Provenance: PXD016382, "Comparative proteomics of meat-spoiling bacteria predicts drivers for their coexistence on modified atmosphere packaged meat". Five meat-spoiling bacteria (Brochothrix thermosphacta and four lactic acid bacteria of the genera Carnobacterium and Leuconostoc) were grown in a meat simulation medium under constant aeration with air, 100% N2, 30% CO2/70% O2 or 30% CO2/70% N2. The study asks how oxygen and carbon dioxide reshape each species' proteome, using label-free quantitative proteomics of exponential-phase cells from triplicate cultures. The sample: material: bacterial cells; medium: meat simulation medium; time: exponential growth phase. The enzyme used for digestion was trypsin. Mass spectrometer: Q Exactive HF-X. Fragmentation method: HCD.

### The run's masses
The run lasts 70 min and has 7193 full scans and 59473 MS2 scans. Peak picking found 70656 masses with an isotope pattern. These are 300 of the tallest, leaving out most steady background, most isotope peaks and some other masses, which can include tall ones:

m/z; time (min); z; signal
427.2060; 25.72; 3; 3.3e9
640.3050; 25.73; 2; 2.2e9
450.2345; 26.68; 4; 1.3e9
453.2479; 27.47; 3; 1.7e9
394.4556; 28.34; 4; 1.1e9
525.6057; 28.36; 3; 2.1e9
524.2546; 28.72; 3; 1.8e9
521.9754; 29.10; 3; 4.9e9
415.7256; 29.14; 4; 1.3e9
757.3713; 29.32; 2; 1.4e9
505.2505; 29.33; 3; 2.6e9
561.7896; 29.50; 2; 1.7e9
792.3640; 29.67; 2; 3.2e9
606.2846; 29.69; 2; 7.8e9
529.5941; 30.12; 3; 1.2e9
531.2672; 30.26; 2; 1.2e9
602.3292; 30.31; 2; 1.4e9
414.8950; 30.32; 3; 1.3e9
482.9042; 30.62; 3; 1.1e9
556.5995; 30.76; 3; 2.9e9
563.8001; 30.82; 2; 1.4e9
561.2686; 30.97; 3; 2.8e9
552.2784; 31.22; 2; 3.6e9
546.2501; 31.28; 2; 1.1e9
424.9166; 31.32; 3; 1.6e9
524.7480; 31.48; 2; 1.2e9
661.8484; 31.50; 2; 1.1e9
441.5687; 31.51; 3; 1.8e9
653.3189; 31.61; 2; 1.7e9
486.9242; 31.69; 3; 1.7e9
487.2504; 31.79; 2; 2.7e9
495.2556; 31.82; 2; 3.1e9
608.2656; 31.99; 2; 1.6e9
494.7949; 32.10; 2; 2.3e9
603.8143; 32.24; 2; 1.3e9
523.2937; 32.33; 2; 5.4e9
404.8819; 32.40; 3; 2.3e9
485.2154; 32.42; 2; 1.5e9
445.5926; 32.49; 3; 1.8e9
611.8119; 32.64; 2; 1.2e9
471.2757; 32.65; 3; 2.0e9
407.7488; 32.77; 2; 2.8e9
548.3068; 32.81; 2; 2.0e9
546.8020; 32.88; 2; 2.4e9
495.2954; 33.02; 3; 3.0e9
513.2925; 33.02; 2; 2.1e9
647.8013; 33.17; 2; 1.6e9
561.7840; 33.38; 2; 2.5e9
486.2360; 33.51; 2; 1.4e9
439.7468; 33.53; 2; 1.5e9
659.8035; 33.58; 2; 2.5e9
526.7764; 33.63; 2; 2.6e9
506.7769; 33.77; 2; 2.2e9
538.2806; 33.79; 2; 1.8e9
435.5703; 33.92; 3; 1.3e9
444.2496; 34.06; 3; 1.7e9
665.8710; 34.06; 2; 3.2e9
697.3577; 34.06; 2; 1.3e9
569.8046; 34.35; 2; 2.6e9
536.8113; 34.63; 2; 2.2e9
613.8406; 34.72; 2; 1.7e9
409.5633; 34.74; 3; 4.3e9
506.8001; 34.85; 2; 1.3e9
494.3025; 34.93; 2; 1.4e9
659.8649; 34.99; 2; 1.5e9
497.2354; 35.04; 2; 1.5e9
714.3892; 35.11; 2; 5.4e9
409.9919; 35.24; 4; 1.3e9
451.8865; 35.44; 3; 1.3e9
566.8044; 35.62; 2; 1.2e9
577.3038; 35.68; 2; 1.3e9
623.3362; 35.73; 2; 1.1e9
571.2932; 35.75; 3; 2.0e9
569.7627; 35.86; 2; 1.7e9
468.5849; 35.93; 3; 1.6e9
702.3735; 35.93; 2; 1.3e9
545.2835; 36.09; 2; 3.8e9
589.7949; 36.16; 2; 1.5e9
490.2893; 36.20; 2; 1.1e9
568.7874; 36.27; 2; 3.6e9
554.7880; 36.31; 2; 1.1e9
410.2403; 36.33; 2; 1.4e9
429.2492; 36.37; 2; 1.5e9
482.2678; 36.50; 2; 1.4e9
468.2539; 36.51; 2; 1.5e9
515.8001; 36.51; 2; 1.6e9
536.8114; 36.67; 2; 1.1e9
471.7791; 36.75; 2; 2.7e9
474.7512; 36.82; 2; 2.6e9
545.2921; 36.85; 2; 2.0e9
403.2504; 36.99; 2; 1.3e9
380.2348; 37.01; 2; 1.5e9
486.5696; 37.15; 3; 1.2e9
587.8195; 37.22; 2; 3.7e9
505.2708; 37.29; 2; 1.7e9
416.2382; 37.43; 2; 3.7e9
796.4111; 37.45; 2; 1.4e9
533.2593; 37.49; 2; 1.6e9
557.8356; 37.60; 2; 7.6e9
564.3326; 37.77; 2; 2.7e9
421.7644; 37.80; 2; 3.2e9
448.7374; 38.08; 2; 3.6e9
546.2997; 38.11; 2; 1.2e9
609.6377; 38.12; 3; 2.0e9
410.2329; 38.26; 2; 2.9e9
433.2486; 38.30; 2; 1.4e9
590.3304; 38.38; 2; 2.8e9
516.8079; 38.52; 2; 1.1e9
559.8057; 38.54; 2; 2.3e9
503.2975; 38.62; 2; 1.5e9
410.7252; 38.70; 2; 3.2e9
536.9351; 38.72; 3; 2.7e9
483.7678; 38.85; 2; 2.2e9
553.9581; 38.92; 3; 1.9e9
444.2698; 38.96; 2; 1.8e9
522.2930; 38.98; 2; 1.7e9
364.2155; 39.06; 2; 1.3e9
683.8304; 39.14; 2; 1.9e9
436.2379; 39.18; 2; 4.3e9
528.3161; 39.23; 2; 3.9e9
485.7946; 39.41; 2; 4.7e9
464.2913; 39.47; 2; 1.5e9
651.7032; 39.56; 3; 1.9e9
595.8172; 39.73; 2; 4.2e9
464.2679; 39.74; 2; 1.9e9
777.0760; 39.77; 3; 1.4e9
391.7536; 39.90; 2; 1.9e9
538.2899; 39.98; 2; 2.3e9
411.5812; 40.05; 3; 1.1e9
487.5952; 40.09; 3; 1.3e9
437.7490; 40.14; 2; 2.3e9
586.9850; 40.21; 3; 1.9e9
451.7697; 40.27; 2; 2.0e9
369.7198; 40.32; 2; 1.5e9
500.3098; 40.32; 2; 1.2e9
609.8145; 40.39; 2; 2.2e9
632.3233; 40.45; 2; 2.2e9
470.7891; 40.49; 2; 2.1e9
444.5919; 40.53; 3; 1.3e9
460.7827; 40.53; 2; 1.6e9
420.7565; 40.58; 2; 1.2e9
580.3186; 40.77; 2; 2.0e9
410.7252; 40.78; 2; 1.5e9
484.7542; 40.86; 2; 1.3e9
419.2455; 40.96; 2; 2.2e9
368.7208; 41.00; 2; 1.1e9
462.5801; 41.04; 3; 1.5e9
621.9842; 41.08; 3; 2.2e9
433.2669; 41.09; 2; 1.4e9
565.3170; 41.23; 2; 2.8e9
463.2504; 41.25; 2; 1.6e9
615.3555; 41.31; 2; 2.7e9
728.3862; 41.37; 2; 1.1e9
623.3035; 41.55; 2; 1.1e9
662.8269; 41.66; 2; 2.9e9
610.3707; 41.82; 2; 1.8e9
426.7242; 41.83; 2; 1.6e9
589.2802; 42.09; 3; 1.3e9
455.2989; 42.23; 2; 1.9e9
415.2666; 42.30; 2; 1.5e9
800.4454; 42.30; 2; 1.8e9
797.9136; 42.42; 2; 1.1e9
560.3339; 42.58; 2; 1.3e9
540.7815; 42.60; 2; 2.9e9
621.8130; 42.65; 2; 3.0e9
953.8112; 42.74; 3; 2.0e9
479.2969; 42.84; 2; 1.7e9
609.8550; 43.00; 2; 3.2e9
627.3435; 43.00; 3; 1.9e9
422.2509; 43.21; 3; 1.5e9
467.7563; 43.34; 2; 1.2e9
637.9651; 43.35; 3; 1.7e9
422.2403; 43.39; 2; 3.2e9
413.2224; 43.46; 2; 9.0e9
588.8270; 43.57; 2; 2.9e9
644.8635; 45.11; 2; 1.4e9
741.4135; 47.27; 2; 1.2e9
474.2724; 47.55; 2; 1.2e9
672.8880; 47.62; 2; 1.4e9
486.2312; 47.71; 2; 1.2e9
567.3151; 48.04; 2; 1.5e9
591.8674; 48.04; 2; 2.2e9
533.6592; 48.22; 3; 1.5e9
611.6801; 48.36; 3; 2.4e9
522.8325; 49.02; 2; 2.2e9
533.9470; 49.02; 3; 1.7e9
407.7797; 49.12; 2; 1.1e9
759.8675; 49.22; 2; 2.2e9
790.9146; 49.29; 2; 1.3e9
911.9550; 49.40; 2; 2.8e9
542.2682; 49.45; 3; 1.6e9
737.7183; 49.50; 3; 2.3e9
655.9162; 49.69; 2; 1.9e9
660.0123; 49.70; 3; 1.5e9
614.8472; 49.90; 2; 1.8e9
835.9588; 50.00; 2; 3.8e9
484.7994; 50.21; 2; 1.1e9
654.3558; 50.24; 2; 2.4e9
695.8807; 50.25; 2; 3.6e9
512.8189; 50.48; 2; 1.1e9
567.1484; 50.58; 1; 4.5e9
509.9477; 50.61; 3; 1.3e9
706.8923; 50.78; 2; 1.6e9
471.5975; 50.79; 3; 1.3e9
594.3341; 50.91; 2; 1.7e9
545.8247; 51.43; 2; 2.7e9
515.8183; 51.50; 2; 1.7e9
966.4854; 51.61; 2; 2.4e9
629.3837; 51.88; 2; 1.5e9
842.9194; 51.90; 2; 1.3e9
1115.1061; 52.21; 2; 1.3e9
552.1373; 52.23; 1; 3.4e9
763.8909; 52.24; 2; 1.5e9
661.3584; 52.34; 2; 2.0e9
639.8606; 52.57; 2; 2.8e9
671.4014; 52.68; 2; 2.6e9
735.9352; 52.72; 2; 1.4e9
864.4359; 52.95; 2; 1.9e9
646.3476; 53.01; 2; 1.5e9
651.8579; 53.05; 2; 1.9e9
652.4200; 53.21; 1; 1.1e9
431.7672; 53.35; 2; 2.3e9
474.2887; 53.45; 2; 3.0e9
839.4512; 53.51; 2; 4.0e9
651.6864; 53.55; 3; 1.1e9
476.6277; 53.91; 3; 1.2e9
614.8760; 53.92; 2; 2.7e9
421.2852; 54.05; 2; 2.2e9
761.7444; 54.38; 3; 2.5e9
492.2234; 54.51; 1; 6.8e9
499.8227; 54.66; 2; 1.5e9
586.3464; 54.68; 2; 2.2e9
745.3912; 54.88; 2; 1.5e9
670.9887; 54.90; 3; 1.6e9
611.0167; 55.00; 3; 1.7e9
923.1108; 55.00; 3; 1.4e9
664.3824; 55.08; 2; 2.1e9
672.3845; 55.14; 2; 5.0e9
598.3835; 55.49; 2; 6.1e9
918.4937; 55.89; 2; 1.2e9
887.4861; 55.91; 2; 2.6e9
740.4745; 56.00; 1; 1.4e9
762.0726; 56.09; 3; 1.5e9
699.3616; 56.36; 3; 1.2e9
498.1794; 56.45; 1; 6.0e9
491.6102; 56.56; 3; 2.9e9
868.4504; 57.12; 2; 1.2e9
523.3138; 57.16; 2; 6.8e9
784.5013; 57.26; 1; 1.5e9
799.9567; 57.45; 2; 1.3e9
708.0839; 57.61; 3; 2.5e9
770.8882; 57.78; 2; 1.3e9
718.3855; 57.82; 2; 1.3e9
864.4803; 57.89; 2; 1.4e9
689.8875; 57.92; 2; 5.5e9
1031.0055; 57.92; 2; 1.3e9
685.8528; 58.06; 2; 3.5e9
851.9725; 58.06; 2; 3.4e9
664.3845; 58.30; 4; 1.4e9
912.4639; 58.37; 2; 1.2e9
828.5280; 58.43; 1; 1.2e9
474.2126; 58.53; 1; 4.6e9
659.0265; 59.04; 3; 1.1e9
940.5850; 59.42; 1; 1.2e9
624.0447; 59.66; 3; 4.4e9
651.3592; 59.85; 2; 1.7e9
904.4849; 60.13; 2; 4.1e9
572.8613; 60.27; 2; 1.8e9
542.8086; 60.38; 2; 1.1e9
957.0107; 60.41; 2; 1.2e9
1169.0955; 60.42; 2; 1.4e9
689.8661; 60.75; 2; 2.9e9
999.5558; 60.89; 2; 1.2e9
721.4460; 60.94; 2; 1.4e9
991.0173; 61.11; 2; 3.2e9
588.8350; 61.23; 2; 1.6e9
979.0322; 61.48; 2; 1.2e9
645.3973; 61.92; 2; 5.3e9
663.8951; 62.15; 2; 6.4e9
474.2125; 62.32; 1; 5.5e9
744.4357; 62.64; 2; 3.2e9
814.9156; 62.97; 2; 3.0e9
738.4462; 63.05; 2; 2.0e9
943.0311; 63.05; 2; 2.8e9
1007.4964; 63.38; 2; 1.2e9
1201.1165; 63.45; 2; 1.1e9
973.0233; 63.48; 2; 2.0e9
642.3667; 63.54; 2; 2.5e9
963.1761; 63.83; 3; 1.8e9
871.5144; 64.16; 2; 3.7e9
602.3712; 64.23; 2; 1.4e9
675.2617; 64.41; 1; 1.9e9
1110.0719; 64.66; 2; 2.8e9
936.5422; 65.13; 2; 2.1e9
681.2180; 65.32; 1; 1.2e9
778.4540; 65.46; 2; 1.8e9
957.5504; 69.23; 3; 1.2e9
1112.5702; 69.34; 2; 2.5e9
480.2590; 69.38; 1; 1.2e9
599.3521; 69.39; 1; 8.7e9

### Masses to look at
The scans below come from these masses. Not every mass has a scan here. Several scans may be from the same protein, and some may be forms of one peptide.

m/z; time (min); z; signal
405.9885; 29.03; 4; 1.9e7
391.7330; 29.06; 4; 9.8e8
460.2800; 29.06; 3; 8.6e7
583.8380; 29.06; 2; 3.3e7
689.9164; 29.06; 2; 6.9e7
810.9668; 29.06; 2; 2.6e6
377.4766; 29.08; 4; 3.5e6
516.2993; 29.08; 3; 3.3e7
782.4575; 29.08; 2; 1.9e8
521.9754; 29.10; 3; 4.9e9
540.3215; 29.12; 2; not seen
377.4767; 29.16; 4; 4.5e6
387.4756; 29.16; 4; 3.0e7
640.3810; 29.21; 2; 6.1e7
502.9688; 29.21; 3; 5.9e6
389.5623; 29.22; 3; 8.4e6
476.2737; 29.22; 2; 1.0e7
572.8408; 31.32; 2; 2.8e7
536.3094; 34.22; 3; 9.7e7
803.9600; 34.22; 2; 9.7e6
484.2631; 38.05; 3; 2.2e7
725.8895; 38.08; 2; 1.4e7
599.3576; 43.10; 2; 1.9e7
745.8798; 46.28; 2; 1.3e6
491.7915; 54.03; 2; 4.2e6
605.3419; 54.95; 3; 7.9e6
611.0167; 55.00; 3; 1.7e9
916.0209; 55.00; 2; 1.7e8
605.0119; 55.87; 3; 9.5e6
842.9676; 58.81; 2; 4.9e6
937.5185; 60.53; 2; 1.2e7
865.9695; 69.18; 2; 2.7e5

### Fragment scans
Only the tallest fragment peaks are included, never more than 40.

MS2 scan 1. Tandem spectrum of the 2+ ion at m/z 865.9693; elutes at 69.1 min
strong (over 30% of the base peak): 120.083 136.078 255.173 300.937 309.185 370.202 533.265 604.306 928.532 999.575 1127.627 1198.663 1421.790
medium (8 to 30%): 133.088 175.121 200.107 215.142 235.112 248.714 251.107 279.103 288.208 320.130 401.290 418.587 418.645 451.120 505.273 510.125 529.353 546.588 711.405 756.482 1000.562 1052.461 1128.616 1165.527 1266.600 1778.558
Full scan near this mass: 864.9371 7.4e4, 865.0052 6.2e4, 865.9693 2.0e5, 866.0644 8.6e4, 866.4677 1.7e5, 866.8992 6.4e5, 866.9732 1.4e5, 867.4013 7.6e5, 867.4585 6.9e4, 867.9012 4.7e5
Interpreted peaks: 175.12 = y1+, 288.21 = y2+, 401.29 = y3+, 529.35 = y5+, 756.48 = y7+, 928.53 = y9+, 999.58 = y10+, 1127.63 = y11+, 1198.66 = y12+, 255.17 = b2+, 370.20 = b3+, 533.27 = b4+, 604.31 = b5+, 505.27 = a4+, 200.11 = internal-AQ, 235.11 = internal-YA, 251.11 = internal-DY-CO, 279.10 = internal-DY, 136.08 = imm Y
Rank 1: [Formyl]-LLDYAQAGDNIGALLR
Certainty: 90%

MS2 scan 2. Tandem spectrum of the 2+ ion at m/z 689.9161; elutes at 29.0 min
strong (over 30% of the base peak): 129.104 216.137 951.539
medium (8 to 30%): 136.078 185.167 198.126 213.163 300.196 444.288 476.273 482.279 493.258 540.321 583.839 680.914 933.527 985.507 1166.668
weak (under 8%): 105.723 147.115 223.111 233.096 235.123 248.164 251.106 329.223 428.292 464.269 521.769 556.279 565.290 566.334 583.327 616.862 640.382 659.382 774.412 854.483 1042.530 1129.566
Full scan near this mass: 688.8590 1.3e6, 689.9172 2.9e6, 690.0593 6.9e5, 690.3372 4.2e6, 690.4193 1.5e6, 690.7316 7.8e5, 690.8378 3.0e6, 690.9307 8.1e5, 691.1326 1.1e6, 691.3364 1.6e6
Interpreted peaks: 147.12 = y1+, 248.16 = y2+, 482.28 = y4+, 583.33 = y5+, 854.48 = y8+, 951.54 = y9+, 476.27 = y9++, 540.32 = y10++, 1166.67 = y11+, 583.84 = y11++, 640.38 = y12++, 213.16 = b2+, 300.20 = b3+, 428.29 = b4+, 566.33 = b11++, 616.86 = b12++, 129.10 = y1-H2O+, 464.27 = y4-H2O+, 933.53 = y9-H2O+, 185.17 = a2+, 680.91 = parent-H2O++, 198.13 = internal-SK-H2O, 216.14 = internal-SK, 235.12 = internal-PH, 329.22 = internal-LSK
Rank 1: VLSKPGTITPHTK
Certainty: 99%

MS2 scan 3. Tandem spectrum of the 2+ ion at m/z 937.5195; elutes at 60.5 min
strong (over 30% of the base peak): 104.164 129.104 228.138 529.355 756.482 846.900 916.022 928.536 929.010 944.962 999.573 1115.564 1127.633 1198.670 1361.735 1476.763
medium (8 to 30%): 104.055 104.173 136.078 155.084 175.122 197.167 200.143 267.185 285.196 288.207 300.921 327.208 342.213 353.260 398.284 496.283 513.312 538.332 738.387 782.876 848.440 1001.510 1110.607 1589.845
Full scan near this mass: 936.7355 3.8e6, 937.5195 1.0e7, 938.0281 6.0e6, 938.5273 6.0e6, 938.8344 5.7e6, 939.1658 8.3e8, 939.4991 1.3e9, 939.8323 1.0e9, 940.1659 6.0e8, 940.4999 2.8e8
Relative to scan 1, this peptide measures about 143.10 Da heavier. Shared peaks include scan 1's y1+, y2+, y5+, y7+, y9+, y10+, y11+ and y12+. Moved by the same mass: that scan's b2+ to 398.28 (b3+ here), b3+ to 513.31 (b4+ here).
Interpreted peaks: 175.12 = y1+, 288.21 = y2+, 529.36 = y5+, 756.48 = y7+, 928.54 = y9+, 999.57 = y10+, 1127.63 = y11+, 1198.67 = y12+, 1361.74 = y13+, 1476.76 = y14+, 1589.85 = y15+, 285.20 = b2+, 398.28 = b3+, 513.31 = b4+, 1110.61 = y11-NH3+, 267.19 = b2-H2O+, 496.28 = b4-NH3+, 929.01 = parent-NH3++, 200.14 = internal-NI-CO, 228.14 = internal-NI, 136.08 = imm Y
Rank 1: [Carbamyl]-KLLDYAQAGDNIGALLR
Certainty: 85%

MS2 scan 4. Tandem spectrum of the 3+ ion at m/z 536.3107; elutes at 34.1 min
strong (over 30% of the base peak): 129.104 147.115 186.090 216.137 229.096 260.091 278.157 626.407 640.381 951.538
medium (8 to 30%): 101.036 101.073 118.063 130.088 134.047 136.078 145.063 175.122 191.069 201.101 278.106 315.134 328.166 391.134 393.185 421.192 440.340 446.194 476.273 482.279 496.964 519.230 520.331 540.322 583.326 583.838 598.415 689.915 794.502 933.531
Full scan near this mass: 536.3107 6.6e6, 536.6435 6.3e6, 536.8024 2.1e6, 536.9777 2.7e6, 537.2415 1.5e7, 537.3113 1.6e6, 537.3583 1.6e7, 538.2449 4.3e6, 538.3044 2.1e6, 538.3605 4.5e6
Compared with scan 2, the neutral mass is about 228.09 Da heavier. Shared peaks include that scan's y1+, y4+, y5+, y9+, y9++, y10++, y11++ and y12++.
Interpreted peaks: 147.12 = y1+, 482.28 = y4+, 583.33 = y5+, 951.54 = y9+, 476.27 = y9++, 540.32 = y10++, 583.84 = y11++, 640.38 = y12++, 689.92 = y13++, 101.04 = b1+, 229.10 = b2+, 328.17 = b3+, 129.10 = y1-H2O+, 130.09 = y1-NH3+, 933.53 = y9-H2O+, 201.10 = a2+, 101.07 = imm Q
Rank 1: [Carbamyl]-GQVLSKPGTITPHTK
Certainty: 80%

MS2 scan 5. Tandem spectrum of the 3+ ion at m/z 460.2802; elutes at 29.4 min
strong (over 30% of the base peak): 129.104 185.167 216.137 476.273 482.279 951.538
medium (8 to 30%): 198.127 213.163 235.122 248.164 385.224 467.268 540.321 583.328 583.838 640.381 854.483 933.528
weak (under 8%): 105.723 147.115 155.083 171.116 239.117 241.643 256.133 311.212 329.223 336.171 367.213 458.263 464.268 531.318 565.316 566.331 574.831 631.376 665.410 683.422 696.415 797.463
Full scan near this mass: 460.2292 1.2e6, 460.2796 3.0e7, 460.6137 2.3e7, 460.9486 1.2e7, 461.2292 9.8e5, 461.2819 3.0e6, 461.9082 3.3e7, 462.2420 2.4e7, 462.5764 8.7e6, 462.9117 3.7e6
Same neutral mass as scan 2, at another charge and at about the same time. Shared peaks include scan 2's y4+, y5+, y8+, y9+, y9++, y10++, y11++ and y12++.
Interpreted peaks: 147.12 = y1+, 248.16 = y2+, 385.22 = y3+, 482.28 = y4+, 241.64 = y4++, 583.33 = y5+, 696.42 = y6+, 797.46 = y7+, 854.48 = y8+, 951.54 = y9+, 476.27 = y9++, 540.32 = y10++, 583.84 = y11++, 640.38 = y12++, 213.16 = b2+, 683.42 = b7+, 129.10 = y1-H2O+, 367.21 = y3-H2O+, 464.27 = y4-H2O+, 565.32 = y5-H2O+, 933.53 = y9-H2O+, 467.27 = y9-H2O++, 531.32 = y10-H2O++, 574.83 = y11-H2O++, 631.38 = y12-H2O++, 665.41 = b7-H2O+, 185.17 = a2+, 155.08 = internal-PG, 198.13 = internal-SK-H2O, 216.14 = internal-SK, 235.12 = internal-PH, 239.12 = internal-HT, 256.13 = internal-PGT, 311.21 = internal-LSK-H2O, 329.22 = internal-LSK, 336.17 = internal-TPH
Rank 1: VLSKPGTITPHTK
Certainty: 99%

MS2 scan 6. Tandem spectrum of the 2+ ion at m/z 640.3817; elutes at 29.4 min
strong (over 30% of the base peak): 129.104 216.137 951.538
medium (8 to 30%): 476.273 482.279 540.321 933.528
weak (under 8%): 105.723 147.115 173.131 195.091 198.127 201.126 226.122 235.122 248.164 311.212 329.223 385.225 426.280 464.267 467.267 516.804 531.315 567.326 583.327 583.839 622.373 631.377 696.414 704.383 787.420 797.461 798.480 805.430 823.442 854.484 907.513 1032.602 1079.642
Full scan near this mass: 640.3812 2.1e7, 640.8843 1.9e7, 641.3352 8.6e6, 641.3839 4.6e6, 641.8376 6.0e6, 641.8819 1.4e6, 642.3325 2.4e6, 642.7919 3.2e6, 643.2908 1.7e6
Compared with scan 2, the neutral mass is about 99.07 Da lighter. The peaks in common include that scan's y2+, y4+, y5+, y8+, y9+, y9++, y10++ and y11++. Moved by the same mass, divided by the ion's charge: scan 2's b3+ to 201.13 (b2+ here), b4+ to 329.22 (b3+ here), b11++ to 516.80 (b10++ here), b12++ to 567.33 (b11++ here).
Interpreted peaks: 147.12 = y1+, 248.16 = y2+, 385.23 = y3+, 482.28 = y4+, 583.33 = y5+, 696.41 = y6+, 797.46 = y7+, 854.48 = y8+, 951.54 = y9+, 476.27 = y9++, 1079.64 = y10+, 540.32 = y10++, 583.84 = y11++, 201.13 = b2+, 329.22 = b3+, 426.28 = b4+, 798.48 = b8+, 1032.60 = b10+, 516.80 = b10++, 567.33 = b11++, 129.10 = y1-H2O+, 464.27 = y4-H2O+, 933.53 = y9-H2O+, 467.27 = y9-H2O++, 531.32 = y10-H2O++, 311.21 = b3-H2O+, 173.13 = a2+, 631.38 = parent-H2O++, 198.13 = internal-SK-H2O, 216.14 = internal-SK, 235.12 = internal-PH
Rank 1: LSKPGTITPHTK
Certainty: 99%

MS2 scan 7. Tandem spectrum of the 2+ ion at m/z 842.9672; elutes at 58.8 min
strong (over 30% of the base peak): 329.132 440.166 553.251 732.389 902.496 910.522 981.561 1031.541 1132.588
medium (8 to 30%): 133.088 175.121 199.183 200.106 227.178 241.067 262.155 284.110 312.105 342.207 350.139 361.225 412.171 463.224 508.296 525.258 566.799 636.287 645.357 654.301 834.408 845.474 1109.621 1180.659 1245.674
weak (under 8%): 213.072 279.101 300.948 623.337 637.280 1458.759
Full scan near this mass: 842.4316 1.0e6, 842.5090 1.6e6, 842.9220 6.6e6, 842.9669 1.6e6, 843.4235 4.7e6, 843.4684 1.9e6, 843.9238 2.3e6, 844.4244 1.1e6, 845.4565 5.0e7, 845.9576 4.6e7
Interpreted peaks: 175.12 = y1+, 910.52 = y9+, 981.56 = y10+, 1109.62 = y11+, 1180.66 = y12+, 1458.76 = y14+, 227.18 = b2+, 342.21 = b3+, 199.18 = a2+, 350.14 = internal-DYA, 463.22 = internal-LDYA
Rank 1: LLDYAQAGD[Dehydrated]NIGALLR
Certainty: 35%

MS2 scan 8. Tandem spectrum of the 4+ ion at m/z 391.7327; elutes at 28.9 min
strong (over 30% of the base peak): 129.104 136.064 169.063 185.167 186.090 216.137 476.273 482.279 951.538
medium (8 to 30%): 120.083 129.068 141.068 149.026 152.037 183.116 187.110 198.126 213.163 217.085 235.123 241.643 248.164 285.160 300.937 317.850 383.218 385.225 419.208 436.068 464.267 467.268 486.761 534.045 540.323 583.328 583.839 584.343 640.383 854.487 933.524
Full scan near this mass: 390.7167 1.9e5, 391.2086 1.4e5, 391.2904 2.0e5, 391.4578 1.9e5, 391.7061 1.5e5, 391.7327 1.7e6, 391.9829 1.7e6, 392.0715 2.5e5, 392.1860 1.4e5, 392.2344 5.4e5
Against scan 5, this peptide measures about 185.08 Da heavier. The two peak together, so the shorter may have broken off the longer in the ion source. Shared peaks include that scan's y4++, y5+, y8+, y9+, y9++, y10++, y11++ and y12++.
Interpreted peaks: 248.16 = y2+, 385.23 = y3+, 482.28 = y4+, 241.64 = y4++, 583.33 = y5+, 854.49 = y8+, 951.54 = y9+, 476.27 = y9++, 317.85 = y9+++, 540.32 = y10++, 583.84 = y11++, 640.38 = y12++, 186.09 = b2+, 285.16 = b3+, 129.10 = y1-H2O+, 464.27 = y4-H2O+, 933.52 = y9-H2O+, 169.06 = b2-NH3+, 467.27 = b5-H2O+, 185.17 = internal-VL-CO, 198.13 = internal-SK-H2O, 213.16 = internal-VL, 216.14 = internal-SK, 235.12 = internal-PH, 584.34 = y11++ isotope
Rank 1: GQVLSKPGTITPHTK
Certainty: 99%

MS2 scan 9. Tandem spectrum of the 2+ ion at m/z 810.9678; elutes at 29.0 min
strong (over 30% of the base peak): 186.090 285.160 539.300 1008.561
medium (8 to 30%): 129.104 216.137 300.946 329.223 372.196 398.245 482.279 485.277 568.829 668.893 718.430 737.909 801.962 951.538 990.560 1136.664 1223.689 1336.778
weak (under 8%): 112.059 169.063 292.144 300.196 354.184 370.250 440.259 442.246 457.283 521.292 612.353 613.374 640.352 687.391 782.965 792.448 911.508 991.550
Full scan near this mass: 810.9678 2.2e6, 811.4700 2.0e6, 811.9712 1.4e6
Relative to scan 8, the neutral mass is about 57.02 Da heavier. Shared peaks include that scan's b2+ and b3+. Shifted by that mass: that scan's y3+ to 442.25, y4+ to 539.30, y5+ to 640.35, y8+ to 911.51, y9+ to 1008.56.
Interpreted peaks: 442.25 = y3+, 539.30 = y4+, 640.35 = y5+, 911.51 = y8+, 1008.56 = y9+, 1136.66 = y10+, 568.83 = y10++, 1223.69 = y11+, 612.35 = y11++, 1336.78 = y12+, 668.89 = y12++, 718.43 = y13++, 186.09 = b2+, 285.16 = b3+, 398.25 = b4+, 485.28 = b5+, 613.37 = b6+, 687.39 = b13++, 737.91 = b14++, 129.10 = y1-H2O+, 521.29 = y4-H2O+, 990.56 = y9-H2O+, 169.06 = b2-NH3+, 370.25 = a4+, 457.28 = a5+, 801.96 = parent-H2O++, 216.14 = internal-SK, 292.14 = internal-PH[Carbamidomethyl], 300.20 = internal-VLS, 329.22 = internal-LSK
Rank 1: GQVLSKPGTITPH[Carbamidomethyl]TK
Certainty: 90%

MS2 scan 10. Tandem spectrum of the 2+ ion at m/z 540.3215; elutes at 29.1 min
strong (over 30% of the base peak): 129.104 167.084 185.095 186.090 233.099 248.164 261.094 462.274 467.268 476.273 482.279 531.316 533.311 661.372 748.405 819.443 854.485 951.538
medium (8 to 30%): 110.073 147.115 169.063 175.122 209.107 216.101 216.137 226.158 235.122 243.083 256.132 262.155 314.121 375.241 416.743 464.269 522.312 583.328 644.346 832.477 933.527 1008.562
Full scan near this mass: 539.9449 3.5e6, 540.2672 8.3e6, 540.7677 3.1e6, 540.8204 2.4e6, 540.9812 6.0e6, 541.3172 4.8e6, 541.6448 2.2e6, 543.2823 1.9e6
Against scan 6, the neutral mass is about 200.12 Da lighter. Shared peaks include scan 6's y1+, y2+, y4+, y5+, y8+, y9+ and y9++. Shifted by that mass, divided by the ion's charge: scan 6's b4+ to 226.16 (b2+ here), b10+ to 832.48 (b8+ here), b10++ to 416.74 (b8++ here), b11++ to 467.27 (b9++ here).
Interpreted peaks: 147.12 = y1+, 248.16 = y2+, 482.28 = y4+, 583.33 = y5+, 854.49 = y8+, 951.54 = y9+, 476.27 = y9++, 226.16 = b2+, 832.48 = b8+, 416.74 = b8++, 933.53 = b9+, 467.27 = b9++, 129.10 = y1-H2O+, 464.27 = y4-H2O+, 531.32 = parent-H2O++, 256.13 = internal-PGT, 110.07 = imm H
Rank 1: KPGTITPHTK
Certainty: 99%

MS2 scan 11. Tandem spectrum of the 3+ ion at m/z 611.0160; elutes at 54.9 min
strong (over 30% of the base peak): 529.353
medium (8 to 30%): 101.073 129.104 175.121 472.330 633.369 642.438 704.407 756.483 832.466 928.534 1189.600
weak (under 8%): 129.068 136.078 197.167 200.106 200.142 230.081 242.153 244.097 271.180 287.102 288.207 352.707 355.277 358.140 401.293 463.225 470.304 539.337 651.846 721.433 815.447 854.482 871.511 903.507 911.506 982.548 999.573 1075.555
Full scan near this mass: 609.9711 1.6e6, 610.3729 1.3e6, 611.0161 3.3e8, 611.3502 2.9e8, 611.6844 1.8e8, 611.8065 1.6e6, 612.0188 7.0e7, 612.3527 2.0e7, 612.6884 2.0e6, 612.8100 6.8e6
Against scan 3, the neutral mass is about 43.00 Da lighter. Recurring here: scan 3's y1+, y2+, y5+, y7+, y9+ and y10+. Moved by the same mass: scan 3's b3+ to 355.28, b4+ to 470.30.
Interpreted peaks: 175.12 = y1+, 288.21 = y2+, 401.29 = y3+, 472.33 = y4+, 529.35 = y5+, 642.44 = y6+, 756.48 = y7+, 871.51 = y8+, 928.53 = y9+, 999.57 = y10+, 355.28 = b3+, 470.30 = b4+, 633.37 = b5+, 704.41 = b6+, 352.71 = b6++, 832.47 = b7+, 903.51 = b8+, 1075.56 = b10+, 1189.60 = b11+, 651.85 = b12++, 271.18 = y2-NH3+, 854.48 = y8-NH3+, 911.51 = y9-NH3+, 982.55 = y10-NH3+, 815.45 = b7-NH3+, 129.07 = internal-AG, 200.11 = internal-AQ, 230.08 = internal-DN, 242.15 = internal-IGA, 244.10 = internal-AGD, 287.10 = internal-GDN, 358.14 = internal-AGDN, 463.23 = internal-LDYA, 101.07 = imm Q, 136.08 = imm Y
Rank 1: KLLDYAQAGDNIGALLR
Certainty: 99%

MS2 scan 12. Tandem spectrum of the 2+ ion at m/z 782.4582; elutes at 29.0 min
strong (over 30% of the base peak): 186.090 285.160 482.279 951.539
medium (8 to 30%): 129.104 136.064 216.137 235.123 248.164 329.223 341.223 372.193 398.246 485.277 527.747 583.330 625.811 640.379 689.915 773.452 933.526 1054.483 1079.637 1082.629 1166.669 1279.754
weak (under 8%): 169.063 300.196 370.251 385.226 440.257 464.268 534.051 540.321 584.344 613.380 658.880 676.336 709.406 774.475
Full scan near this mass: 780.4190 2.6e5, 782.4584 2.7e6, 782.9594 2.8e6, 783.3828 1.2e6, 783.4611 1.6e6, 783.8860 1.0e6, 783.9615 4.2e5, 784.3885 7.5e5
The same neutral mass as scan 8, at another charge and at about the same time. The peaks in common include that scan's b3+, y2+, y3+, y4+, y5+, y9+, y10++ and y12++.
Interpreted peaks: 248.16 = y2+, 385.23 = y3+, 482.28 = y4+, 583.33 = y5+, 951.54 = y9+, 1079.64 = y10+, 540.32 = y10++, 1166.67 = y11+, 1279.75 = y12+, 640.38 = y12++, 689.92 = y13++, 186.09 = b2+, 285.16 = b3+, 398.25 = b4+, 485.28 = b5+, 613.38 = b6+, 1082.63 = b11+, 658.88 = b13++, 709.41 = b14++, 129.10 = y1-H2O+, 464.27 = y4-H2O+, 933.53 = y9-H2O+, 169.06 = b2-NH3+, 370.25 = a4+, 773.45 = parent-H2O++, 216.14 = internal-SK, 235.12 = internal-PH, 300.20 = internal-VLS, 329.22 = internal-LSK, 341.22 = internal-QVL
Rank 1: GQVLSKPGTITPHTK
Certainty: 99%

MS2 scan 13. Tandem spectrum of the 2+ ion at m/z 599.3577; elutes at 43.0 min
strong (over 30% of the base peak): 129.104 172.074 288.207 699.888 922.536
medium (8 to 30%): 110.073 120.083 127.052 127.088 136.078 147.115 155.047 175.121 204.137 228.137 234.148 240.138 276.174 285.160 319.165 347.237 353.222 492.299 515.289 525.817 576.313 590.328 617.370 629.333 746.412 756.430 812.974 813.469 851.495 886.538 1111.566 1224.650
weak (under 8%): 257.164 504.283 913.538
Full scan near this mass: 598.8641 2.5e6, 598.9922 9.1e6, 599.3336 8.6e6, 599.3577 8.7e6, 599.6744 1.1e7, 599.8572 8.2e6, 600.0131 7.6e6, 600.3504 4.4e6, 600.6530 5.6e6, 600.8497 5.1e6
Interpreted peaks: 147.12 = y1+, 234.15 = y2+, 347.24 = y3+, 851.50 = y7+, 922.54 = y8+, 525.82 = y9++, 276.17 = b2+, 129.10 = y1-H2O+, 120.08 = imm F, 136.08 = imm Y
Rank 1: FKAEIYVLSK
Certainty: 99%

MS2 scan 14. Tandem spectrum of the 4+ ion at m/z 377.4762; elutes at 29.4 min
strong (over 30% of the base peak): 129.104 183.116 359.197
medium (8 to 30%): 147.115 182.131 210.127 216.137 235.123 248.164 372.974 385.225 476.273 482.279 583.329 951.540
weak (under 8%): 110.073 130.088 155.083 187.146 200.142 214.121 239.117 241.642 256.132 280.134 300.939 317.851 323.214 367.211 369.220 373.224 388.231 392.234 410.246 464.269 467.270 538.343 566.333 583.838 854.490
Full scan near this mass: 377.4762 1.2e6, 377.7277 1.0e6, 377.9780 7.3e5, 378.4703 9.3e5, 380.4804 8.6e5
Against scan 8, the neutral mass is about 57.03 Da lighter. The peaks in common include scan 8's y4+, y4++, y5+, y8+, y9+, y9++, y9+++ and y11++.
Interpreted peaks: 147.12 = y1+, 248.16 = y2+, 385.23 = y3+, 482.28 = y4+, 241.64 = y4++, 583.33 = y5+, 854.49 = y8+, 951.54 = y9+, 476.27 = y9++, 317.85 = y9+++, 583.84 = y11++, 129.10 = y1-H2O+, 130.09 = y1-NH3+, 367.21 = y3-H2O+, 464.27 = y4-H2O+, 467.27 = y9-H2O++, 210.13 = b2-H2O+, 323.21 = b3-H2O+, 410.25 = b4-H2O+, 538.34 = b5-H2O+, 200.14 = a2+, 372.97 = parent-H2O++++, 373.22 = parent-NH3++++, 155.08 = internal-PG, 216.14 = internal-SK, 235.12 = internal-PH, 239.12 = internal-HT, 256.13 = internal-PGT, 369.22 = internal-PGTI, 110.07 = imm H
Rank 1: QVLSKPGTITPHTK
Certainty: 99%

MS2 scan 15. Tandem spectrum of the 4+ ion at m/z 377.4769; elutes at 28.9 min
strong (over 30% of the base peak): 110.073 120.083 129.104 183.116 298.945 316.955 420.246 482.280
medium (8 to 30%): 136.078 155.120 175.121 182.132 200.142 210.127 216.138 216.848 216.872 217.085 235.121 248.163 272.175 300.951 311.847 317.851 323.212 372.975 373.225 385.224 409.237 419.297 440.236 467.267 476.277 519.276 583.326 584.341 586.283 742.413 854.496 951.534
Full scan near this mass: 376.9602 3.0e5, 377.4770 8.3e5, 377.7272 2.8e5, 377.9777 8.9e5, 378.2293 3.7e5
The same precursor as scan 14. The peaks in common include scan 14's y2+, y3+, y4+, y5+, y9+, y9++ and y9+++.
Interpreted peaks: 248.16 = y2+, 385.22 = y3+, 482.28 = y4+, 583.33 = y5+, 951.53 = y9+, 476.28 = y9++, 317.85 = y9+++, 129.10 = y1-H2O+, 467.27 = y9-H2O++, 210.13 = b2-H2O+, 323.21 = b3-H2O+, 200.14 = a2+, 372.98 = parent-H2O++++, 110.07 = imm H, 373.23 = parent-H2O++++ isotope
Rank 1: QVLSKPGTITPHTK
Certainty: 90%

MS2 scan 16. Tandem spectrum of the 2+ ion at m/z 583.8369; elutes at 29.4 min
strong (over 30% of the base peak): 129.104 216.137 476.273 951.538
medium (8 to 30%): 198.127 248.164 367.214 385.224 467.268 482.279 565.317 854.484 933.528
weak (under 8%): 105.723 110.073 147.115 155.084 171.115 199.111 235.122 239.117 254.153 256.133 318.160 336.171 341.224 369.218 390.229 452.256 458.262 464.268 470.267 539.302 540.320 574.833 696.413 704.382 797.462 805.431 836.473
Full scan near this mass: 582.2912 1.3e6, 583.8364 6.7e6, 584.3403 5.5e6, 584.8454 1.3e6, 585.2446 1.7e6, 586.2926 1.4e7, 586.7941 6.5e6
Compared with scan 10, the neutral mass is about 87.03 Da heavier. The peaks in common include that scan's y1+, y2+, y4+, y8+, y9+ and y9++.
Interpreted peaks: 147.12 = y1+, 248.16 = y2+, 385.22 = y3+, 482.28 = y4+, 696.41 = y6+, 797.46 = y7+, 854.48 = y8+, 951.54 = y9+, 476.27 = y9++, 540.32 = y10++, 216.14 = b2+, 129.10 = y1-H2O+, 367.21 = y3-H2O+, 464.27 = y4-H2O+, 565.32 = y5-H2O+, 390.23 = y7-H2O++, 836.47 = y8-H2O+, 933.53 = y9-H2O+, 467.27 = y9-H2O++, 198.13 = b2-H2O+, 199.11 = b2-NH3+, 574.83 = parent-H2O++, 155.08 = internal-PG, 235.12 = internal-PH, 239.12 = internal-HT, 256.13 = internal-PGT, 318.16 = internal-TPH-H2O, 336.17 = internal-TPH, 369.22 = internal-PGTI, 470.27 = internal-PGTIT, 110.07 = imm H
Rank 1: SKPGTITPHTK
Certainty: 99%

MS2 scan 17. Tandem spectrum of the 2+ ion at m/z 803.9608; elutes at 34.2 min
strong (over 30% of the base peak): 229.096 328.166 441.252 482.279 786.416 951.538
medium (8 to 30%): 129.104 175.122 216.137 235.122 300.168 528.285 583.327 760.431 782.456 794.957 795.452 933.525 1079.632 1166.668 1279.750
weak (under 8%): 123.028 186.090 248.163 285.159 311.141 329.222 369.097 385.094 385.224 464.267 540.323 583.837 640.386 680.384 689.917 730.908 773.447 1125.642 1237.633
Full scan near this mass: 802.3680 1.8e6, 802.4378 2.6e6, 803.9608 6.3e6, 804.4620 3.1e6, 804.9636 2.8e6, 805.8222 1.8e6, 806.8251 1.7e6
Against scan 12, the neutral mass is about 43.01 Da heavier. Shared peaks include scan 12's y5+, y9+, y10+, y10++, y11+, y12+, y12++ and y13++. Shifted by that mass: that scan's b2+ to 229.10, b3+ to 328.17, b4+ to 441.25, b5+ to 528.29, b11+ to 1125.64.
Interpreted peaks: 248.16 = y2+, 385.22 = y3+, 482.28 = y4+, 583.33 = y5+, 951.54 = y9+, 1079.63 = y10+, 540.32 = y10++, 1166.67 = y11+, 583.84 = y11++, 1279.75 = y12+, 640.39 = y12++, 689.92 = y13++, 229.10 = b2+, 328.17 = b3+, 441.25 = b4+, 528.29 = b5+, 1125.64 = b11+, 680.38 = b13++, 730.91 = b14++, 129.10 = y1-H2O+, 464.27 = y4-H2O+, 933.53 = y9-H2O+, 311.14 = b3-NH3+, 300.17 = a3+, 794.96 = parent-H2O++, 795.45 = parent-NH3++, 216.14 = internal-SK, 235.12 = internal-PH, 329.22 = internal-LSK
Rank 1: [Carbamyl]-GQVLSKPGTITPHTK
Certainty: 85%

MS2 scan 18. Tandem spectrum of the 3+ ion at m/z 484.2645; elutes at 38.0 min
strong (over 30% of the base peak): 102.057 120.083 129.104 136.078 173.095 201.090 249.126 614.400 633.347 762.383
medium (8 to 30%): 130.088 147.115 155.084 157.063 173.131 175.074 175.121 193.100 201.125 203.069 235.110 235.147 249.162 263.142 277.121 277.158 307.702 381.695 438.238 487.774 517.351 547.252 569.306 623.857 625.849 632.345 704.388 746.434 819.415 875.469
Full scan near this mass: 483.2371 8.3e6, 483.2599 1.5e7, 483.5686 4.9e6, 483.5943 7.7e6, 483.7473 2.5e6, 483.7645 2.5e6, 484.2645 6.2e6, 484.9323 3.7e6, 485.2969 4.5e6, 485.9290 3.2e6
Interpreted peaks: 175.12 = y1+, 547.25 = y5+, 762.38 = y7+, 381.70 = y7++, 875.47 = y8+, 438.24 = y8++, 487.77 = y9++, 569.31 = y10++, 625.85 = y11++, 201.09 = b2+, 173.10 = a2+, 102.06 = imm E, 136.08 = imm Y
Rank 1: AEIYVLSKEEGGR
Certainty: 99%

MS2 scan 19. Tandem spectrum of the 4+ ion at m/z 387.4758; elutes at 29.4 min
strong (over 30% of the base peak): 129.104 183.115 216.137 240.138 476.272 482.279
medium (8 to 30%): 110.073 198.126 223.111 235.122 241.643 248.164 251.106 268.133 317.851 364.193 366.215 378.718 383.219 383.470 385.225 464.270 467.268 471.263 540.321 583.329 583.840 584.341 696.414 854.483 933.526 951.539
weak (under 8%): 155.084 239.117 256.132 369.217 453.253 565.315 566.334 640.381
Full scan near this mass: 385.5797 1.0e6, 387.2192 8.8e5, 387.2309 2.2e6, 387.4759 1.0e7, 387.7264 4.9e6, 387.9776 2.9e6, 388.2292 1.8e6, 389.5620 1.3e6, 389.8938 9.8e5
Against scan 8, this peptide measures about 17.03 Da lighter. Recurring here: scan 8's y5+, y8+, y9+, y9++, y9+++, y10++, y11++ and y12++. Shifted by that mass: that scan's b3+ to 268.13.
Interpreted peaks: 248.16 = y2+, 385.23 = y3+, 482.28 = y4+, 241.64 = y4++, 583.33 = y5+, 696.41 = y6+, 854.48 = y8+, 951.54 = y9+, 476.27 = y9++, 317.85 = y9+++, 540.32 = y10++, 583.84 = y11++, 640.38 = y12++, 268.13 = b3+, 129.10 = y1-H2O+, 464.27 = y4-H2O+, 565.32 = y5-H2O+, 933.53 = y9-H2O+, 467.27 = y9-H2O++, 251.11 = b3-NH3+, 364.19 = b4-NH3+, 240.14 = a3+, 383.22 = parent-NH3++++, 155.08 = internal-PG, 198.13 = internal-SK-H2O, 216.14 = internal-SK, 235.12 = internal-PH, 239.12 = internal-HT, 256.13 = internal-PGT, 369.22 = internal-PGTI, 110.07 = imm H, 383.47 = parent-NH3++++ isotope, 584.34 = y11++ isotope
Rank 1: GQ[Ammonia-loss]VLSKPGTITPHTK
Certainty: 70%

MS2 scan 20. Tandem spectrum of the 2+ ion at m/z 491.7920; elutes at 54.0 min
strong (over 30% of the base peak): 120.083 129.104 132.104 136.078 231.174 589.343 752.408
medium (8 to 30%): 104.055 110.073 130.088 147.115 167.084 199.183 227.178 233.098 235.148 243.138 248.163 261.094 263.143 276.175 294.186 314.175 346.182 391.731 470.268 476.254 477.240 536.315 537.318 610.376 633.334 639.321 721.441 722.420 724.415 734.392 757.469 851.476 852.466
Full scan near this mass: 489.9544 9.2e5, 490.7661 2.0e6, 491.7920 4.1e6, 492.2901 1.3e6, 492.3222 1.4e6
Interpreted peaks: 132.10 = y1+, 231.17 = y2+, 276.18 = b2+, 476.25 = b4+, 589.34 = b5+, 752.41 = b6+, 851.48 = b7+, 734.39 = b6-H2O+, 724.42 = a6+, 235.15 = internal-YV-CO, 243.14 = internal-EI, 263.14 = internal-YV, 314.18 = internal-AEI, 477.24 = internal-AEIY, 120.08 = imm F, 136.08 = imm Y
Rank 1: FKAEIYVL
Certainty: 98%

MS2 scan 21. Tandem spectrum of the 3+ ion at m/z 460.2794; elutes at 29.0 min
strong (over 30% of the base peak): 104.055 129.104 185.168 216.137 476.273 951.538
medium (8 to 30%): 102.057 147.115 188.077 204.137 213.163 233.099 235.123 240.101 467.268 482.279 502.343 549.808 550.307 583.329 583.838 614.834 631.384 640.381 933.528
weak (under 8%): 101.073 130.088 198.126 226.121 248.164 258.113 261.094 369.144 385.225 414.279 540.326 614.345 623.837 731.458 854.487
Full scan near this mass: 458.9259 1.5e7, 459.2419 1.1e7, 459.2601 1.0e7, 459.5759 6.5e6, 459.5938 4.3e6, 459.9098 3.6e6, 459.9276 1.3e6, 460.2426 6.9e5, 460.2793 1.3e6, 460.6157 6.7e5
Same neutral mass as scan 2, at another charge and at about the same time. The peaks in common include scan 2's y4+, y5+, y8+, y9+, y9++, y10++, y11++ and y12++.
Interpreted peaks: 147.12 = y1+, 248.16 = y2+, 385.23 = y3+, 482.28 = y4+, 583.33 = y5+, 854.49 = y8+, 951.54 = y9+, 476.27 = y9++, 540.33 = y10++, 583.84 = y11++, 640.38 = y12++, 213.16 = b2+, 129.10 = y1-H2O+, 130.09 = y1-NH3+, 933.53 = y9-H2O+, 467.27 = y9-H2O++, 185.17 = a2+, 198.13 = internal-SK-H2O, 216.14 = internal-SK, 235.12 = internal-PH
Rank 1: VLSKPGTITPHTK
Certainty: 99%

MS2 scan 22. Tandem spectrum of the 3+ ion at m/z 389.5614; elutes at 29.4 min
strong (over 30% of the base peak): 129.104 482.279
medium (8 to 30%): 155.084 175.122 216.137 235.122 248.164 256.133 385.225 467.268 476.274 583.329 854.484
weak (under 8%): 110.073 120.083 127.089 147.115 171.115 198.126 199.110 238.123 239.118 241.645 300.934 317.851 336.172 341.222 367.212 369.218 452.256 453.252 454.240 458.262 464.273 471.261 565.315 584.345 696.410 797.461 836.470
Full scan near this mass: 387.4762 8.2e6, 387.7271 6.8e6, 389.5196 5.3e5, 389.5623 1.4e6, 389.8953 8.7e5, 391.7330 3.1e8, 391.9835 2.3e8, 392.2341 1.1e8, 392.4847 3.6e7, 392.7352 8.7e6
The same neutral mass as scan 16, at another charge and at about the same time. Recurring here: that scan's y1+, y2+, y3+, y4+, y6+, y7+, y8+ and y9++.
Interpreted peaks: 147.12 = y1+, 248.16 = y2+, 385.23 = y3+, 482.28 = y4+, 241.65 = y4++, 583.33 = y5+, 696.41 = y6+, 797.46 = y7+, 854.48 = y8+, 476.27 = y9++, 317.85 = y9+++, 216.14 = b2+, 471.26 = b5+, 584.35 = b6+, 129.10 = y1-H2O+, 367.21 = y3-H2O+, 464.27 = y4-H2O+, 565.32 = y5-H2O+, 836.47 = y8-H2O+, 467.27 = y9-H2O++, 198.13 = b2-H2O+, 199.11 = b2-NH3+, 453.25 = b5-H2O+, 454.24 = b5-NH3+, 127.09 = internal-PG-CO, 155.08 = internal-PG, 235.12 = internal-PH, 238.12 = internal-PGT-H2O, 239.12 = internal-HT, 256.13 = internal-PGT, 336.17 = internal-TPH, 369.22 = internal-PGTI, 110.07 = imm H
Rank 1: SKPGTITPHTK
Certainty: 99%

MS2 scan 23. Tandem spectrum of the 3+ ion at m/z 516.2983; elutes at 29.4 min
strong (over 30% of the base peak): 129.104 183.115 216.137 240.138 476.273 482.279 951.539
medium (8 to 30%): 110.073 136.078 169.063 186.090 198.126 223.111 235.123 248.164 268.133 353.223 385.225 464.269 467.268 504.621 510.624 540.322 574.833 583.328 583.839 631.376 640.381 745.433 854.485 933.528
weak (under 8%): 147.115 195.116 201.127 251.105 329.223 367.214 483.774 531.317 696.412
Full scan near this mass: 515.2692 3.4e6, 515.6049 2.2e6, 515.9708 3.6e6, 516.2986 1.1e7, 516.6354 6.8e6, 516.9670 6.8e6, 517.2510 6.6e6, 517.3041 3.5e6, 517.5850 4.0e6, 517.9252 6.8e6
Interpreted peaks: 147.12 = y1+, 248.16 = y2+, 385.23 = y3+, 482.28 = y4+, 583.33 = y5+, 696.41 = y6+, 854.49 = y8+, 951.54 = y9+, 476.27 = y9++, 540.32 = y10++, 583.84 = y11++, 640.38 = y12++, 745.43 = y14++, 169.06 = b2+, 268.13 = b3+, 129.10 = y1-H2O+, 367.21 = y3-H2O+, 464.27 = y4-H2O+, 933.53 = y9-H2O+, 467.27 = y9-H2O++, 531.32 = y10-H2O++, 574.83 = y11-H2O++, 631.38 = y12-H2O++, 251.11 = b3-NH3+, 240.14 = a3+, 510.62 = parent-NH3+++, 183.12 = internal-LS-H2O, 198.13 = internal-SK-H2O, 201.13 = internal-LS, 216.14 = internal-SK, 235.12 = internal-PH, 329.22 = internal-LSK, 110.07 = imm H
Rank 1: GQ[Ammonia-loss]VLSKPGTITPHTK
Certainty: 45%

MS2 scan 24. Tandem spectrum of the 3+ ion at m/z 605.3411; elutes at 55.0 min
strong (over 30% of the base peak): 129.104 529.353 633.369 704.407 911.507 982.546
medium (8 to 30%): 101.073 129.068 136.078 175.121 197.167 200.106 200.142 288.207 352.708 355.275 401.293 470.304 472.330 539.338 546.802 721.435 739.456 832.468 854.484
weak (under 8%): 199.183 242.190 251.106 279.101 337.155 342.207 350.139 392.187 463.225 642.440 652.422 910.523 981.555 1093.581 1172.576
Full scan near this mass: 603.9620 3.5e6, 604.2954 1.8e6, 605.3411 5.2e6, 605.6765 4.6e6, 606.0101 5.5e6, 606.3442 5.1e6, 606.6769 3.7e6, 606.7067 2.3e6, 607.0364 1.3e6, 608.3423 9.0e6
Compared with scan 11, this peptide measures about 17.02 Da lighter. Recurring here: that scan's b6++, b7+, y1+, y2+, y3+, y4+, y5+ and y6+. Shifted by that mass: that scan's b11+ to 1172.58, y7+ to 739.46, y8+ to 854.48, y9+ to 911.51, y10+ to 982.55.
Interpreted peaks: 175.12 = y1+, 288.21 = y2+, 401.29 = y3+, 472.33 = y4+, 529.35 = y5+, 642.44 = y6+, 739.46 = y7+, 854.48 = y8+, 911.51 = y9+, 982.55 = y10+, 242.19 = b2+, 355.28 = b3+, 470.30 = b4+, 633.37 = b5+, 704.41 = b6+, 352.71 = b6++, 832.47 = b7+, 1172.58 = b11+, 1093.58 = y11-NH3+, 546.80 = y11-H2O++, 129.07 = internal-AG, 200.11 = internal-AQ, 251.11 = internal-DY-CO, 279.10 = internal-DY, 342.21 = internal-LLD, 350.14 = internal-DYA, 392.19 = internal-LDY, 463.23 = internal-LDYA, 101.07 = imm Q, 136.08 = imm Y
Rank 1: KLLDYAQAGDN[Ammonia-loss]IGALLR
Certainty: 75%

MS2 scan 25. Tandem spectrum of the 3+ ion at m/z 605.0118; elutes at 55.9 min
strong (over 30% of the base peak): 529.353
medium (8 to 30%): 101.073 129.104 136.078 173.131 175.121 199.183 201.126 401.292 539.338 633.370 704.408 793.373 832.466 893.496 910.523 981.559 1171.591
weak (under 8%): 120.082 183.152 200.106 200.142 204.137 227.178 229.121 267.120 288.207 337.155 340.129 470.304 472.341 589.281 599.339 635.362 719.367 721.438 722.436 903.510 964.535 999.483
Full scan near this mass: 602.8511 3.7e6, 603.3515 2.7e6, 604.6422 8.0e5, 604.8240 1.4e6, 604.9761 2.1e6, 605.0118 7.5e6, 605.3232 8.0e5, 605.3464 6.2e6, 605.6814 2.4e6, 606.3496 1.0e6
Relative to scan 11, this peptide measures about 18.01 Da lighter. The peaks in common include scan 11's b5+, b6+, b7+, b8+, y1+, y2+, y3+ and y5+. Shifted by that mass: scan 11's b11+ to 1171.59, y9+ to 910.52, y10+ to 981.56.
Interpreted peaks: 175.12 = y1+, 288.21 = y2+, 401.29 = y3+, 529.35 = y5+, 910.52 = y9+, 981.56 = y10+, 470.30 = b4+, 633.37 = b5+, 704.41 = b6+, 832.47 = b7+, 903.51 = b8+, 1171.59 = b11+, 893.50 = y9-NH3+, 964.54 = y10-NH3+, 599.34 = parent-NH3+++, 199.18 = internal-LL-CO, 200.11 = internal-AQ, 201.13 = internal-LD-CO, 227.18 = internal-LL, 229.12 = internal-LD, 340.13 = internal-AGD[Dehydrated]N, 101.07 = imm Q, 136.08 = imm Y
Rank 1: KLLDYAQAGD[Dehydrated]NIGALLR
Certainty: 85%

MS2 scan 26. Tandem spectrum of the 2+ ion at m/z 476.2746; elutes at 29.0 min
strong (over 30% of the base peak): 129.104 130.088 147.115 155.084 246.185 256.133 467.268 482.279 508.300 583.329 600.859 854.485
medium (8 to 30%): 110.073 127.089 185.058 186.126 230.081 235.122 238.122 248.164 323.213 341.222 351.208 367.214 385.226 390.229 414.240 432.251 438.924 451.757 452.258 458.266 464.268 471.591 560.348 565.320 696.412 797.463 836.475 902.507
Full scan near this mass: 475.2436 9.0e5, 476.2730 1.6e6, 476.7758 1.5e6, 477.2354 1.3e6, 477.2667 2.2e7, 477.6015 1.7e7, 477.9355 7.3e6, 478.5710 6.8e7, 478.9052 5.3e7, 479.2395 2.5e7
Against scan 10, this peptide measures about 128.09 Da lighter. The peaks in common include scan 10's y1+, y2+, y4+, y5+ and y8+.
Interpreted peaks: 147.12 = y1+, 248.16 = y2+, 385.23 = y3+, 482.28 = y4+, 583.33 = y5+, 696.41 = y6+, 797.46 = y7+, 854.49 = y8+, 155.08 = b2+, 256.13 = b3+, 129.10 = y1-H2O+, 130.09 = y1-NH3+, 367.21 = y3-H2O+, 464.27 = y4-H2O+, 565.32 = y5-H2O+, 390.23 = y7-H2O++, 836.48 = y8-H2O+, 238.12 = b3-H2O+, 351.21 = b4-H2O+, 452.26 = b5-H2O+, 127.09 = a2+, 467.27 = parent-H2O++, 235.12 = internal-PH, 110.07 = imm H
Rank 1: PGTITPHTK
Certainty: 99%

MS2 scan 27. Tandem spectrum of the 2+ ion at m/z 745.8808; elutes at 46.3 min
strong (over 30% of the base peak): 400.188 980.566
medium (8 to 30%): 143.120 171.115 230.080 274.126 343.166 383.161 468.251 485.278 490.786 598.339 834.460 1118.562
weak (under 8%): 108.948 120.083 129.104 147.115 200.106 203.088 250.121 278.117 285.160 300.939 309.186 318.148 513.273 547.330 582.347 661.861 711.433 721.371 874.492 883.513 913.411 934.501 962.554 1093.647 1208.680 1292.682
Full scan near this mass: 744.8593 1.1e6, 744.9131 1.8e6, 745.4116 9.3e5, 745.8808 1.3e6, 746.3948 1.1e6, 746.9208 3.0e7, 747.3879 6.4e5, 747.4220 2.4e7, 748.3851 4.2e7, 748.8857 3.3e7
Interpreted peaks: 598.34 = y5+, 874.49 = y7+, 1118.56 = y9+, 203.09 = b2+, 274.13 = b3+
Rank 1: MAAVDEYIPTPQR
Certainty: 90%

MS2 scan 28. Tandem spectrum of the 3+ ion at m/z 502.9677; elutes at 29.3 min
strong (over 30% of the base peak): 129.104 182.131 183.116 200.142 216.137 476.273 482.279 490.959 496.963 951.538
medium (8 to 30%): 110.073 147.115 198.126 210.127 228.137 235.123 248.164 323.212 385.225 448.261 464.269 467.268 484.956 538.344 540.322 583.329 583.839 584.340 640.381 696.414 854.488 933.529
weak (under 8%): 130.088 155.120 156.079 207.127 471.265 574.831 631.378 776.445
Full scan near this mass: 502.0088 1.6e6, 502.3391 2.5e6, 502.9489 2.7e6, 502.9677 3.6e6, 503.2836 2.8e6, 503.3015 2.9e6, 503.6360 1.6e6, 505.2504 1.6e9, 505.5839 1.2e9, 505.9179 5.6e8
The same neutral mass as scan 15, at another charge and at about the same time. The peaks in common include scan 15's y2+, y3+, y4+, y5+, y9+ and y9++.
Interpreted peaks: 147.12 = y1+, 248.16 = y2+, 385.23 = y3+, 482.28 = y4+, 583.33 = y5+, 696.41 = y6+, 854.49 = y8+, 951.54 = y9+, 476.27 = y9++, 540.32 = y10++, 583.84 = y11++, 640.38 = y12++, 228.14 = b2+, 129.10 = y1-H2O+, 130.09 = y1-NH3+, 464.27 = y4-H2O+, 933.53 = y9-H2O+, 467.27 = y9-H2O++, 574.83 = y11-H2O++, 631.38 = y12-H2O++, 210.13 = b2-H2O+, 323.21 = b3-H2O+, 538.34 = b5-H2O+, 200.14 = a2+, 496.96 = parent-H2O+++, 198.13 = internal-SK-H2O, 207.13 = internal-PH-CO, 216.14 = internal-SK, 235.12 = internal-PH, 110.07 = imm H, 584.34 = y11++ isotope
Rank 1: QVLSKPGTITPHTK
Certainty: 99%

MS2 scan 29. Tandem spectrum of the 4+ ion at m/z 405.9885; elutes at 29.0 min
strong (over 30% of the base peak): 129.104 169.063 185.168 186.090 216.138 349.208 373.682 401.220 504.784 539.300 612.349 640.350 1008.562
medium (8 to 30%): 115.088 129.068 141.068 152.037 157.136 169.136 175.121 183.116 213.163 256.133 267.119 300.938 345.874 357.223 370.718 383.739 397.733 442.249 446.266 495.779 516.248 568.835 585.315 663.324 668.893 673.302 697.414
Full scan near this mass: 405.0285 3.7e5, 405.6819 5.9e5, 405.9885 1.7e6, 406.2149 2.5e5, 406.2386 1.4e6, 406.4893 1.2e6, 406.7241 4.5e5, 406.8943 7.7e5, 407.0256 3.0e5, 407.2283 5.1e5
The same neutral mass as scan 9, in a different charge state and at about the same time. Shared peaks include scan 9's b2+, y3+, y4+, y5+, y9+, y10++, y11++ and y12++.
Interpreted peaks: 442.25 = y3+, 539.30 = y4+, 640.35 = y5+, 1008.56 = y9+, 504.78 = y9++, 568.84 = y10++, 612.35 = y11++, 668.89 = y12++, 446.27 = y12+++, 186.09 = b2+, 129.10 = y1-H2O+, 495.78 = y9-H2O++, 169.06 = b2-NH3+, 256.13 = internal-PGT
Rank 1: GQVLSKPGTITPH[Carbamidomethyl]TK
Certainty: 70%

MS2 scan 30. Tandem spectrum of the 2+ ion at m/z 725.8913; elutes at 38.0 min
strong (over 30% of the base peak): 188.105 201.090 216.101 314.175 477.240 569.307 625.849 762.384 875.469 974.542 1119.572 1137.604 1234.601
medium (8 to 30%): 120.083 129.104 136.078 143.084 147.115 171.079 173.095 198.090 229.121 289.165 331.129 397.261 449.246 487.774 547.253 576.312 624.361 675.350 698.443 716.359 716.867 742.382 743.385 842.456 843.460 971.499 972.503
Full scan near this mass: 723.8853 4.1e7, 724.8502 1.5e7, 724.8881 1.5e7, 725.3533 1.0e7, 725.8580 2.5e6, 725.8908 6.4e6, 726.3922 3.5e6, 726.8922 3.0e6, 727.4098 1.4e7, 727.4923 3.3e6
Same neutral mass as scan 18, at another charge and at about the same time. The peaks in common include scan 18's b2+, y5+, y7+, y8+, y9++, y10++ and y11++.
Interpreted peaks: 289.17 = y3+, 547.25 = y5+, 675.35 = y6+, 762.38 = y7+, 875.47 = y8+, 974.54 = y9+, 487.77 = y9++, 1137.60 = y10+, 569.31 = y10++, 625.85 = y11++, 201.09 = b2+, 314.18 = b3+, 477.24 = b4+, 576.31 = b5+, 173.10 = a2+, 449.25 = a4+, 136.08 = imm Y
Rank 1: AEIYVLSKEEGGR
Certainty: 99%

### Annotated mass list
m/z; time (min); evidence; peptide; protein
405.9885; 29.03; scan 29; GQVLSKPGTITPH[Carbamidomethyl]TK (uncertain); tuf, if the peptide is right
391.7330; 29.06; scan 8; GQVLSKPGTITPHTK; tuf
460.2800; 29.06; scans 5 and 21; VLSKPGTITPHTK; tuf
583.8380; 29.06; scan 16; SKPGTITPHTK; tuf
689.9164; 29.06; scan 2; VLSKPGTITPHTK; tuf
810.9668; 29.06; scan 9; GQVLSKPGTITPH[Carbamidomethyl]TK; tuf
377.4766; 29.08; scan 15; QVLSKPGTITPHTK; tuf
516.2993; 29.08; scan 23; GQ[Ammonia-loss]VLSKPGTITPHTK (only a guess); tuf, if the peptide is right
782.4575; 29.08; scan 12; GQVLSKPGTITPHTK; tuf
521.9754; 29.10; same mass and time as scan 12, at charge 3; GQVLSKPGTITPHTK; tuf
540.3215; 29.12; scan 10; KPGTITPHTK; tuf
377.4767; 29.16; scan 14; QVLSKPGTITPHTK; tuf
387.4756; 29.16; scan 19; GQ[Ammonia-loss]VLSKPGTITPHTK (uncertain); tuf, if the peptide is right
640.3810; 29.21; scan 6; LSKPGTITPHTK; tuf
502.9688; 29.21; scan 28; QVLSKPGTITPHTK; tuf
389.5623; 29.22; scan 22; SKPGTITPHTK; tuf
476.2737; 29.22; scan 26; PGTITPHTK; tuf
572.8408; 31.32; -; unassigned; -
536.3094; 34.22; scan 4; [Carbamyl]-GQVLSKPGTITPHTK (uncertain); tuf, if the peptide is right
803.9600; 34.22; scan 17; [Carbamyl]-GQVLSKPGTITPHTK; tuf
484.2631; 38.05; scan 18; AEIYVLSKEEGGR; tuf
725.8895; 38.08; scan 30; AEIYVLSKEEGGR; tuf
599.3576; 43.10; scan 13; FKAEIYVLSK; tuf
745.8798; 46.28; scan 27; MAAVDEYIPTPQR; tuf
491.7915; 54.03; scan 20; FKAEIYVL; tuf
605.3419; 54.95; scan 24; KLLDYAQAGDN[Ammonia-loss]IGALLR (uncertain); tuf, if the peptide is right
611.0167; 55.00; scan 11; KLLDYAQAGDNIGALLR; tuf
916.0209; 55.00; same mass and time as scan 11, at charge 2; KLLDYAQAGDNIGALLR; tuf
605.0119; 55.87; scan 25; KLLDYAQAGD[Dehydrated]NIGALLR; tuf
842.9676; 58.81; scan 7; LLDYAQAGD[Dehydrated]NIGALLR (only a guess); tuf, if the peptide is right
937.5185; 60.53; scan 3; [Carbamyl]-KLLDYAQAGDNIGALLR; tuf
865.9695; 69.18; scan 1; [Formyl]-LLDYAQAGDNIGALLR; tuf

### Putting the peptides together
- Scans 1, 2, 3, 5, 6, 8, 9, 10, 11, 12, 13, 14, 15, 16, 17, 18, 20, 21, 22, 25, 26, 27, 28 and 30: 13 peptides of Elongation factor Tu (tuf, A0A2R7ZTT3). These scans cover residues 193-205, 265-281 and 291-320 of its 395 residues. Scans 4, 7, 19, 23, 24 and 29 may belong here too.